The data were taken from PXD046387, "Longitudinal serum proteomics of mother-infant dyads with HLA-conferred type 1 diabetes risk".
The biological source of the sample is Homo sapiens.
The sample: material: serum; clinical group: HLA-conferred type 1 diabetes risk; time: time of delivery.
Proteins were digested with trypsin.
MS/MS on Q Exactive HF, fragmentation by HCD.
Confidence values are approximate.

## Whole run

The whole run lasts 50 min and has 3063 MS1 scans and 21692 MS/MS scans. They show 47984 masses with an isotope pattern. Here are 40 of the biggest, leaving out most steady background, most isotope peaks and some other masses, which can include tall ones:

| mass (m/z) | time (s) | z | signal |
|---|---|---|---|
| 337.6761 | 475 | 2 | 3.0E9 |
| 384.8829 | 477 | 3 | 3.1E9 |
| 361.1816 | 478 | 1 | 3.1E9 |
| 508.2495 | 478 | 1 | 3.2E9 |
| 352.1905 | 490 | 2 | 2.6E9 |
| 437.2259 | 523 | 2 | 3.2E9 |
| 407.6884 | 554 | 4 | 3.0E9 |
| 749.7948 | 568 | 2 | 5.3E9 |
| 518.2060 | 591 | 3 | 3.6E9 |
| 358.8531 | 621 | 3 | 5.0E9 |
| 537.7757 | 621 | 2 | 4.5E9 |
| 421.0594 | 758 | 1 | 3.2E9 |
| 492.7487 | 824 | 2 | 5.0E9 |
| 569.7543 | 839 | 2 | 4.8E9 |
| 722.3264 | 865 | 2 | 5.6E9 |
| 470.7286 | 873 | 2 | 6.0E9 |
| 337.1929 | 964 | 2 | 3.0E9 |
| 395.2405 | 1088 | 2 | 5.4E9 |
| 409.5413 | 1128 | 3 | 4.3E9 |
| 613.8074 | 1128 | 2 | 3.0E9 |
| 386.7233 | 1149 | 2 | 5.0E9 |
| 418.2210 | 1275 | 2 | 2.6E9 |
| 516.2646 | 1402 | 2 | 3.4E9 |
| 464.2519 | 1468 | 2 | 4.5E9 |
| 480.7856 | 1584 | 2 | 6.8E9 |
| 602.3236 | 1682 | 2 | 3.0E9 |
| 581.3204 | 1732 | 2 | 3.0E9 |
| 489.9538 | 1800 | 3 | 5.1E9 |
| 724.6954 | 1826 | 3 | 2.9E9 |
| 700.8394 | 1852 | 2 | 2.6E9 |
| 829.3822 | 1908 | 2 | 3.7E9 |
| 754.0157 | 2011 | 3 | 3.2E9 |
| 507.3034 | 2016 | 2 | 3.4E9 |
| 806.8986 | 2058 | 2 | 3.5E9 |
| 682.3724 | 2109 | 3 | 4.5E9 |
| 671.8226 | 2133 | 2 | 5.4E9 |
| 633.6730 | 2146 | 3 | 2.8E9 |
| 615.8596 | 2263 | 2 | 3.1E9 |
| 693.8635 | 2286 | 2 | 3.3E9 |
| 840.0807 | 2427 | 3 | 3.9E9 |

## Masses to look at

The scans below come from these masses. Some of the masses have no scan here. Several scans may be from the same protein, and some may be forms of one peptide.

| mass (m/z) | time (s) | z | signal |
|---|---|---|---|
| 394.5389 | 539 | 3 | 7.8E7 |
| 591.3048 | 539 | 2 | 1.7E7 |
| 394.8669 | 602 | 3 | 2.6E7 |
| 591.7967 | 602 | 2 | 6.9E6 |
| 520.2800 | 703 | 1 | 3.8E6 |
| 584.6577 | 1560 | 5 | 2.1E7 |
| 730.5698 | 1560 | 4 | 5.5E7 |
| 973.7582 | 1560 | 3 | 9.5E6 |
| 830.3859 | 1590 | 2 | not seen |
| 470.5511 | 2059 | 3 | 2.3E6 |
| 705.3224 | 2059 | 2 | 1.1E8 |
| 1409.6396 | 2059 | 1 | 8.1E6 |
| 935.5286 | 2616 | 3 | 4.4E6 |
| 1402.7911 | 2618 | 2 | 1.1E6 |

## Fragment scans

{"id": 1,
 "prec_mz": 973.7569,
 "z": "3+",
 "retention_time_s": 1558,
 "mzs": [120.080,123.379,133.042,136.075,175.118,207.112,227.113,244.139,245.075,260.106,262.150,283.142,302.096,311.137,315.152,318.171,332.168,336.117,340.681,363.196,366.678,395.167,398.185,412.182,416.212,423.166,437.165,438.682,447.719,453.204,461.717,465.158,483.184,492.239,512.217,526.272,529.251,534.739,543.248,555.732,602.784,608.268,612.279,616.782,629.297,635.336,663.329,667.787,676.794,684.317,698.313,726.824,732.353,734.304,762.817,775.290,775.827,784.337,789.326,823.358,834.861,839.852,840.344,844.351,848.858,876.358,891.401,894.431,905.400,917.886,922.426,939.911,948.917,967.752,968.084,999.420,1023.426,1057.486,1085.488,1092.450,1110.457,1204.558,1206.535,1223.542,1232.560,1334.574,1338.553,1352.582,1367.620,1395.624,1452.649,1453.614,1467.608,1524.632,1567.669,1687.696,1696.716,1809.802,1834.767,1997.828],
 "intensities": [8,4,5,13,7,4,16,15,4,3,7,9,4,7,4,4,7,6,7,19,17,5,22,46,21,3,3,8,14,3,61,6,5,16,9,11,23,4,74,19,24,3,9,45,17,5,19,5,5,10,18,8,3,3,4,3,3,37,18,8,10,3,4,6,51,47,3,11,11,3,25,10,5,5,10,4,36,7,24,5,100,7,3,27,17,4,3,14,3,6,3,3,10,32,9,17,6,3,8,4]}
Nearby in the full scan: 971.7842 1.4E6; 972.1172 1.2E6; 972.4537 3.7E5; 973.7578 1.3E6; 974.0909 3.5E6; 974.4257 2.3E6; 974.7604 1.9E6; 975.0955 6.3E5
Fragment assignments:
y9	1110.457
b9(2+)	543.248
b8(2+)	461.717
b14(2+)	848.858
y7	876.358
b7(2+)	412.182
b10(2+)	616.782
b13(2+)	784.337
y8	1023.426
y13	1524.632
y10	1223.542
b8	922.426
b9	1085.488
y9(2+)	555.732
b6	663.329
y3	363.196
y6	789.326
b11(2+)	698.313
y14	1687.696
y5	629.297
b10	1232.560
b2-17	227.113
y4	492.239
b2	244.139
y11	1352.582
immonium Y	136.075
a8	894.431
b15(2+)	905.400
b5	526.272
y12	1467.608
b16-18(2+)	939.911
parent-17(3+)	968.084
y10(2+)	612.279
y8(2+)	512.217
internal YF-28	283.142
b13	1567.669
b7	823.358
y15	1834.767
b12(2+)	726.824
immonium F	120.080
y7(2+)	438.682
internal YF	311.137
a10	1204.558
y1	175.118
y2	262.150
b6(2+)	332.168
b14	1696.716
y14(2+)	844.351
internal YGD	336.117
internal YGDE	465.158
b11	1395.624
y9-18	1092.450
y11(2+)	676.794
b16(2+)	948.917
y11-18(2+)	667.787
parent-18(3+)	967.752
y6(2+)	395.167
immonium C(cam)	133.042
internal FYGD	483.184
a6	635.336
y11-18	1334.574
y16	1997.828
y5(2+)	315.152
b14-17(2+)	840.344
internal GDE	302.096
y13(2+)	762.817
y16(2+)	999.420
b9-17(2+)	534.739
internal DE	245.075
b10-17(2+)	608.268
a11	1367.620
internal C(+57.02)V	260.106
b12	1452.649
b14-18(2+)	839.852
y22(2+)	1338.553
b15	1809.802
y12(2+)	734.304
b13-17(2+)	775.827
internal C(+57.02)VY	423.166
b8-17(2+)	453.204
y15(2+)	917.886
Call: SRPANHC(+57.02)VYFYGDEISFSC(+57.02)HETSR [99%]

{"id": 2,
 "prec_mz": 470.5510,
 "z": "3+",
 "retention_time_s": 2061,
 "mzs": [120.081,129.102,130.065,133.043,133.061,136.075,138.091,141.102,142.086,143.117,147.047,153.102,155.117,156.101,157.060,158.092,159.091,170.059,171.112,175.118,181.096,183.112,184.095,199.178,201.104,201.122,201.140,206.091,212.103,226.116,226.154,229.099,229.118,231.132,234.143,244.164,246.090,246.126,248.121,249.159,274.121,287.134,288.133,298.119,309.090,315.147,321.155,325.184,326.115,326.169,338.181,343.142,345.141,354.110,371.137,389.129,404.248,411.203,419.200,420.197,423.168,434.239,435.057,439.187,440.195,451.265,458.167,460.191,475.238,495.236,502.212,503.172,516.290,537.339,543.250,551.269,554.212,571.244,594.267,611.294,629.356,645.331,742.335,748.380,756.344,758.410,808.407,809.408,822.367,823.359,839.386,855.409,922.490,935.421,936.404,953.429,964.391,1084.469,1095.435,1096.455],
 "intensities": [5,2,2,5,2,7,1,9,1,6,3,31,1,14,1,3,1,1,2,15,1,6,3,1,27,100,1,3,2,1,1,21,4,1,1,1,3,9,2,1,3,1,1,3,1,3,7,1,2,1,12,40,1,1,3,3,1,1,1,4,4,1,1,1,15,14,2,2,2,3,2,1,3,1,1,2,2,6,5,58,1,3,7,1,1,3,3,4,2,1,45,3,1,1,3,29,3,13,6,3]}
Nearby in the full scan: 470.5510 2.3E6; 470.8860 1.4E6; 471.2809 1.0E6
Fragment assignments:
a2	201.122
y4	611.294
y6	839.386
internal PMN	343.142
y7	953.429
internal PM-28	201.104
internal PM	229.099
y1	175.118
internal PMNP	440.195
y3	451.265
y8	1084.469
y2	338.181
internal C(+57.02)I-28	246.126
y5	742.335
y2-17	321.155
immonium Y	136.075
immonium C(cam)	133.043
y4-17	594.267
b2	229.118
y6(2+)	420.197
internal PMC(+57.02)	389.129
internal C(+57.02)I	274.121
y1-17	158.092
y7-17	936.404
internal MN	246.090
internal NP	212.103
y6-17	822.367
internal PMC(+57.02)I	502.212
b3	326.169
internal NPMC(+57.02)	503.172
y3-17	434.239
Call: DIPMNPMC(+57.02)IYR [99%]

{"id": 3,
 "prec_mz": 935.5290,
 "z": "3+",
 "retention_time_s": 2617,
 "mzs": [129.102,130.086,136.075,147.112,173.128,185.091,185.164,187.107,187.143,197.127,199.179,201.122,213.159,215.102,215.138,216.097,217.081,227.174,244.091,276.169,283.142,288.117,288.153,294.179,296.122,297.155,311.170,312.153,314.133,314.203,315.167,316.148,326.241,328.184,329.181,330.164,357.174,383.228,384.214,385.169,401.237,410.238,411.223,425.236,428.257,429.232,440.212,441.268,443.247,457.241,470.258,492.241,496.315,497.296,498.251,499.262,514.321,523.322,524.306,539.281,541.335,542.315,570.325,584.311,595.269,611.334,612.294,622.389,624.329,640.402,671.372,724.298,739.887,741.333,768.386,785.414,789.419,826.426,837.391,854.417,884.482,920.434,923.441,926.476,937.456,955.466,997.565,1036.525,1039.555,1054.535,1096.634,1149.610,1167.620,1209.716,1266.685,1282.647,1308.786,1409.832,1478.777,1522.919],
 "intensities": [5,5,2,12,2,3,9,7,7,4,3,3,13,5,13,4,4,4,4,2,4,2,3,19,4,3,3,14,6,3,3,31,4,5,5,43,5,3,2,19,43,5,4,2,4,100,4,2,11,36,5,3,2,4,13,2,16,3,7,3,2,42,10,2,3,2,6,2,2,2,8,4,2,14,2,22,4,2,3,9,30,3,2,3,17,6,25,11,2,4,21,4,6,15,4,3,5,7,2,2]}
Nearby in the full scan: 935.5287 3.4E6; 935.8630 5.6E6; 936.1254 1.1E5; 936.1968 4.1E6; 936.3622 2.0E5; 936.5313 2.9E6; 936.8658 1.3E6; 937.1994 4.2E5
Fragment assignments:
b4	429.232
b3	330.164
a4	401.237
b5	542.315
y3	457.241
internal TDV	316.148
y7	884.482
y8	997.565
y6	785.414
y9	1096.634
internal PSEA	385.169
y2	294.179
a5	514.321
y10	1209.716
b3-18	312.153
b2	215.138
internal PSEAI	498.251
internal VI	213.159
y1	147.112
internal ELTV	443.247
y4	570.325
internal VI-28	185.164
y5	671.372
internal DV-28	187.107
a2	187.143
b5-18	524.306
y12	1409.832
internal PSEAIN	612.294
internal PSE	314.133
internal INEL	470.258
y1-17	130.086
internal DVI	328.184
internal DV	215.102
internal INE	357.174
y11	1308.786
internal NTI	329.181
y1-18	129.102
b4-18	411.223
internal NE	244.091
internal PSE-18	296.122
internal TD	217.081
internal LVL	326.241
y3-17	440.212
b2-18	197.127
internal NT	216.097
internal VNT	315.167
internal VNT-18	297.155
internal TV	201.122
internal PS	185.091
b12	1282.647
b9	926.476
internal NTI-18	311.170
internal LTV	314.203
internal NTIY	492.241
b14-18	1478.777
internal DVIP	425.236
y6-17	768.386
y13	1522.919
internal TV-28	173.128
internal SEA	288.117
y2-18	276.169
immonium Y	136.075
b10	1039.555
Call: ITDVIPSEAINELTVLVLVNTIYFK [99%]

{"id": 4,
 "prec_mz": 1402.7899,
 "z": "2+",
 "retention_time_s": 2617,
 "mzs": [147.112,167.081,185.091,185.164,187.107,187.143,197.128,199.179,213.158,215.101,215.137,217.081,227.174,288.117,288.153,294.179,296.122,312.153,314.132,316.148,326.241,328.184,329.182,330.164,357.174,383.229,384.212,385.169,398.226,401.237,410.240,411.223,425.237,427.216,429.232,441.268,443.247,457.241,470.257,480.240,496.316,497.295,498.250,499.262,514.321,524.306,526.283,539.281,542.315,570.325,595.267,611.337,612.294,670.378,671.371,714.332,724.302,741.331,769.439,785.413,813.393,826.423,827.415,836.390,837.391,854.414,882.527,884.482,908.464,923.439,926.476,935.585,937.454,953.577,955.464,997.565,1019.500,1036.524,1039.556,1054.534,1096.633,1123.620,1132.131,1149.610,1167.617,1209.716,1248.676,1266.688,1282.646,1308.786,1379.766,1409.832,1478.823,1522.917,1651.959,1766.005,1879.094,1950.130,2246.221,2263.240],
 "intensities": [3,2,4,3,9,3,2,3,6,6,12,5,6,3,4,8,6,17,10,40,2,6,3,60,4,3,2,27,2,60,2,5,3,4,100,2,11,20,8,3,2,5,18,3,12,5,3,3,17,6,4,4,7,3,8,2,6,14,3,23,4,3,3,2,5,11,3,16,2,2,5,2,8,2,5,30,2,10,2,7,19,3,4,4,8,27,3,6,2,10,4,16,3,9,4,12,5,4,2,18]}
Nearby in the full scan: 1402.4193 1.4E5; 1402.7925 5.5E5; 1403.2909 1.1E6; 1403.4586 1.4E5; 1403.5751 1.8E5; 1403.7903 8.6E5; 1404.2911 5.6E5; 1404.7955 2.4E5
The same neutral mass as scan 3, at another charge and at about the same time. Recurring here: that scan's y6, y7, y8, y9, y10, y11, y12 and y13.
Fragment assignments:
b4	429.232
a4	401.237
b3	330.164
internal TDV	316.148
y8	997.565
internal PSEA	385.169
y10	1209.716
y6	785.413
y3	457.241
y9	1096.633
y20	2263.240
internal PSEAI	498.250
b5	542.315
b3-18	312.153
y12	1409.832
y7	884.482
a5	514.321
y15	1766.005
b2	215.137
internal ELTV	443.247
internal PSE	314.132
y11	1308.786
y13	1522.917
internal DV-28	187.107
internal INEL	470.257
y2	294.179
y5	671.371
internal PSEAIN	612.294
internal DVI	328.184
internal PSE-18	296.122
y4	570.325
internal VI	213.158
internal DV	215.101
b9	926.476
b4-18	411.223
internal TD	217.081
y16	1879.094
b5-18	524.306
y14	1651.959
y17	1950.130
y20(2+)	1132.131
internal PS	185.091
internal IPSE	427.216
internal INE	357.174
y1	147.112
internal VI-28	185.164
a2	187.143
internal DVIP	425.237
internal NTI	329.182
internal SEA	288.117
y20-17(2+)	1123.620
b2-18	197.128
internal LVL	326.241
y20-17	2246.221
internal PS-18	167.081
b10	1039.556
b9-18	908.464
b12	1282.646
Call: ITDVIPSEAINELTVLVLVNTIYFK [99%]

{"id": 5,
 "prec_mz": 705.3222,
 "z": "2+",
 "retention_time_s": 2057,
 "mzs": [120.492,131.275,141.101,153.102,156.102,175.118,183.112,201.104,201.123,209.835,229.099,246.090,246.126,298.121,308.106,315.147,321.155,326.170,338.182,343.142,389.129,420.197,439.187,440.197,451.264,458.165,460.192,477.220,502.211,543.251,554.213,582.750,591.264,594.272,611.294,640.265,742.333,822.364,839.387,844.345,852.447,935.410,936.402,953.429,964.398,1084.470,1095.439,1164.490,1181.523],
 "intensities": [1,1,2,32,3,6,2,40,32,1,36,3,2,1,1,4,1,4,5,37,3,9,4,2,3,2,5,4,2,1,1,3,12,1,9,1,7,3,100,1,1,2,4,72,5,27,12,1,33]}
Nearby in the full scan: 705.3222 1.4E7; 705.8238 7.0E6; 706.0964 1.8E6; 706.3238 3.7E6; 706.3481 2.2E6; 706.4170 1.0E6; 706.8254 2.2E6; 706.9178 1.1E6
Same neutral mass as scan 2, at another charge and at about the same time. Recurring here: scan 2's y2, y3, y4, y5, y6, y6(2+), y7 and y8.
Fragment assignments:
y6	839.387
y7	953.429
internal PM-28	201.104
internal PMN	343.142
internal PM	229.099
y9	1181.523
a2	201.123
y8	1084.470
y9(2+)	591.264
y6(2+)	420.197
y4	611.294
y5	742.333
y1	175.118
y2	338.182
y7-17	936.402
b3	326.170
y7(2+)	477.220
internal MN	246.090
internal PMC(+57.02)	389.129
y6-17	822.364
y9-17(2+)	582.750
y3	451.264
internal PMNP	440.197
internal PMC(+57.02)I	502.211
y9-17	1164.490
y2-17	321.155
y4-17	594.272
Call: DIPMNPMC(+57.02)IYR [99%]

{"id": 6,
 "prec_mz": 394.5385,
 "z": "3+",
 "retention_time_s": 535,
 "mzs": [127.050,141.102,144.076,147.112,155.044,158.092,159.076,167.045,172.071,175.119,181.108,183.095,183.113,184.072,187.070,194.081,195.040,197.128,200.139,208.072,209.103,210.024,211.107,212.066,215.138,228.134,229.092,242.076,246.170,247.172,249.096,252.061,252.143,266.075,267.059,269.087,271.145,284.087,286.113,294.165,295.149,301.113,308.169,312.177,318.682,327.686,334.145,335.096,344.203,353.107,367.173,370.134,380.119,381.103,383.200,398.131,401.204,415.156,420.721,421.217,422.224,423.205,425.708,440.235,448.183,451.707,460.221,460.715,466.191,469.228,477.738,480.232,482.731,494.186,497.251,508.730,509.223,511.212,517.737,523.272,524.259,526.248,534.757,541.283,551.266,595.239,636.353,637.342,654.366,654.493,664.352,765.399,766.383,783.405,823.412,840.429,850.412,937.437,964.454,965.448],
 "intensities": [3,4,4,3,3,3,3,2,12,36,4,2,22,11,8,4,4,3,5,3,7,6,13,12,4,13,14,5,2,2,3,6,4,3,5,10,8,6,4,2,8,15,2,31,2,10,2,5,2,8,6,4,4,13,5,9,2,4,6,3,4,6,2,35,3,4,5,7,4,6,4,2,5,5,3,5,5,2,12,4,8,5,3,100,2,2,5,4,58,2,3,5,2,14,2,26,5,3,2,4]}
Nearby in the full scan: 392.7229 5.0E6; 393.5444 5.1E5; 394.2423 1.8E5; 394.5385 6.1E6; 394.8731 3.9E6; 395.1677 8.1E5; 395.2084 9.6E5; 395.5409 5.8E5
Fragment assignments:
y4	541.283
y5	654.366
y1	175.119
y3	440.235
y2	312.177
y7	840.429
internal NGE	301.113
y6	783.405
internal NN	229.092
b2	228.134
b2-17	211.107
internal NG	172.071
y5(2+)	327.686
internal GE	187.070
y4(2+)	271.145
y4-17	524.259
y2-17	295.149
y8-17(2+)	469.228
y7(2+)	420.721
y3-17	423.205
internal TQH	367.173
a2	200.139
y9-17(2+)	526.248
y6-18(2+)	383.200
y5-18	636.353
y6-18	765.399
y3-18	422.224
internal NNG	286.113
y5-17	637.342
y4-18	523.272
internal IT	215.138
internal NNGE	415.156
y8(2+)	477.738
internal NG-28	144.076
internal IT-18	197.128
internal GE-28	159.076
y1-17	158.092
y8-17	937.437
y9(2+)	534.757
internal GEIT	401.204
y2-18	294.165
y5-18(2+)	318.682
b5-17	511.212
y6-17	766.383
Call: LNNGEITQHR [99%]

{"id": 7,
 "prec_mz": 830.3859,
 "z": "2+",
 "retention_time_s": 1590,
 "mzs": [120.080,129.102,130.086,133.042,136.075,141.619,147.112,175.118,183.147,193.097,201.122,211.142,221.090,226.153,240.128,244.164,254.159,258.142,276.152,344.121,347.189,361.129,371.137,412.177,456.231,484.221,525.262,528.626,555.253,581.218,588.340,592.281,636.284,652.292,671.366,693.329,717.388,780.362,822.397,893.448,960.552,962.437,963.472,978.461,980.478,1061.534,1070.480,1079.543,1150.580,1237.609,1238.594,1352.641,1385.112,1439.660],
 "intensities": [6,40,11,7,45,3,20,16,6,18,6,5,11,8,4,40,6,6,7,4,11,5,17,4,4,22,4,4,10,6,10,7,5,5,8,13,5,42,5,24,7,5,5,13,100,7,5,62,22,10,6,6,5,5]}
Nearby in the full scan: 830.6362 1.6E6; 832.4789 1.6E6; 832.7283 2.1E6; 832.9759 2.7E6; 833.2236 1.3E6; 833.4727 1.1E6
Fragment assignments:
y9	980.478
y10	1079.543
immonium Y	136.075
y7	780.362
y8	893.448
y11	1150.580
a2	193.097
y1	175.118
y6	693.329
b2	221.090
y12	1237.609
immonium C(cam)	133.042
y10-18	1061.534
y5	592.281
internal SAV	258.142
internal SL	201.122
b6	581.218
y13	1352.641
y14	1439.660
Call: GYSDSAVSLSTC(+57.02)SGLR [99%]

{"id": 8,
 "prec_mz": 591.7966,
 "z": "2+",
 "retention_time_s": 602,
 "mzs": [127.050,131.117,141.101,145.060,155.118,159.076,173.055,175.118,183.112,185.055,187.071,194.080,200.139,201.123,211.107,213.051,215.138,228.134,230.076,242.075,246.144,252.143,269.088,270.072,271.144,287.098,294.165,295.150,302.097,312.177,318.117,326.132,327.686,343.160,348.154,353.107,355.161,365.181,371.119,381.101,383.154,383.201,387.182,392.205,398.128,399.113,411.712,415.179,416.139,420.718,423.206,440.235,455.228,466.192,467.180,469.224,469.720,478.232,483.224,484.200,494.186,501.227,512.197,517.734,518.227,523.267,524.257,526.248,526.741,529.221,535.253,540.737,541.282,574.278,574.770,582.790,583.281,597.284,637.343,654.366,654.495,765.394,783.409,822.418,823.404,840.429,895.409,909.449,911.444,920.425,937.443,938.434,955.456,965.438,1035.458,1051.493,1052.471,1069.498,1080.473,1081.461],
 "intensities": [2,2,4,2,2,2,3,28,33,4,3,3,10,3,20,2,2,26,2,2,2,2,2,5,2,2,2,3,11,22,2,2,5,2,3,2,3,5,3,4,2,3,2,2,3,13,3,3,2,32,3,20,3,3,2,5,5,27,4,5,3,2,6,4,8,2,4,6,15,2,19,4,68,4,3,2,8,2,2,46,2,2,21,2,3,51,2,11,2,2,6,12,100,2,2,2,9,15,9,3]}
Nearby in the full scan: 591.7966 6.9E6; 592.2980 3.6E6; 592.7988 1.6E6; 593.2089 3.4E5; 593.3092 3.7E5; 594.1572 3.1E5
Compared with scan 6, this peptide measures about 0.98 Da heavier. Recurring here: scan 6's y2, y3, y4, y5, y5(2+), y6, y7 and y7(2+). Moved by the same mass, divided by the ion's charge: that scan's y8(2+) to 478.232, y9(2+) to 535.253.
Fragment assignments:
y8	955.456
y4	541.282
y7	840.429
y5	654.366
y7(2+)	420.718
y1	175.118
y8(2+)	478.232
b2	228.134
y2	312.177
y6	783.409
b2-17	211.107
y3	440.235
y9(2+)	535.253
y9	1069.498
y9-17(2+)	526.741
y8-17	938.434
internal N(+0.98)GE	302.097
a2	200.139
y9-17	1052.471
parent-17(2+)	583.281
b5-17	512.197
y8-18	937.443
y9-18(2+)	526.248
y8-17(2+)	469.720
y8-18(2+)	469.224
y5(2+)	327.686
y4-17	524.257
y7-18(2+)	411.712
y2-17	295.150
internal N(+0.98)G	173.055
internal GE	187.071
y6-18(2+)	383.201
y7-17	823.404
y3-17	423.206
internal N(+0.98)GEI	415.179
b3	343.160
internal NN(+0.98)GE	416.139
parent-18(2+)	582.790
internal NN(+0.98)G	287.098
internal N(+0.98)G-28	145.060
y7-18	822.418
y5-17	637.343
y6(2+)	392.205
y9-18	1051.493
b4-17	383.154
y6-18	765.394
internal IT	215.138
y4-18	523.267
b3-17	326.132
internal NN(+0.98)	230.076
internal GE-28	159.076
y2-18	294.165
b5	529.221
a5	501.227
Call: LNN(+0.98)GEITQHR [99%]

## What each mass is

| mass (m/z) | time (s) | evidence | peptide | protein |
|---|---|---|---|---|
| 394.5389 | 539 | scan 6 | LNNGEITQHR | C4BPA |
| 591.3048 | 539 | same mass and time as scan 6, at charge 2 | LNNGEITQHR | C4BPA |
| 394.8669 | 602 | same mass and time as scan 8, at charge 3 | LNN(+0.98)GEITQHR | C4BPA |
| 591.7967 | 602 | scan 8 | LNN(+0.98)GEITQHR | C4BPA |
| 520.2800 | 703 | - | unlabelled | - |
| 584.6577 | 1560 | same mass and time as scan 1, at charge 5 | SRPANHC(+57.02)VYFYGDEISFSC(+57.02)HETSR | C4BPA |
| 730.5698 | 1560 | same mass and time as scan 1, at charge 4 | SRPANHC(+57.02)VYFYGDEISFSC(+57.02)HETSR | C4BPA |
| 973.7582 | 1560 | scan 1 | SRPANHC(+57.02)VYFYGDEISFSC(+57.02)HETSR | C4BPA |
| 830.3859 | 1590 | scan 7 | GYSDSAVSLSTC(+57.02)SGLR | ADAM12 |
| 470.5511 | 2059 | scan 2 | DIPMNPMC(+57.02)IYR | SERPINC1 |
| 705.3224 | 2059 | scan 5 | DIPMNPMC(+57.02)IYR | SERPINC1 |
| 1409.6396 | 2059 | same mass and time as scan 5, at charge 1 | DIPMNPMC(+57.02)IYR | SERPINC1 |
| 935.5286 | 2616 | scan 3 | ITDVIPSEAINELTVLVLVNTIYFK | SERPINC1 |
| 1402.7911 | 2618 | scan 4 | ITDVIPSEAINELTVLVLVNTIYFK | SERPINC1 |

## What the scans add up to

- Scans 1, 6 and 8: 2 peptides of C4b-binding protein alpha chain (C4BPA, P04003). These scans cover residues 370-379 and 381-404 of its 597 residues.
- Scans 2, 3, 4 and 5: 2 peptides of Antithrombin-III (SERPINC1, P01008). These scans cover residues 46-56 and 230-254 of its 464 residues.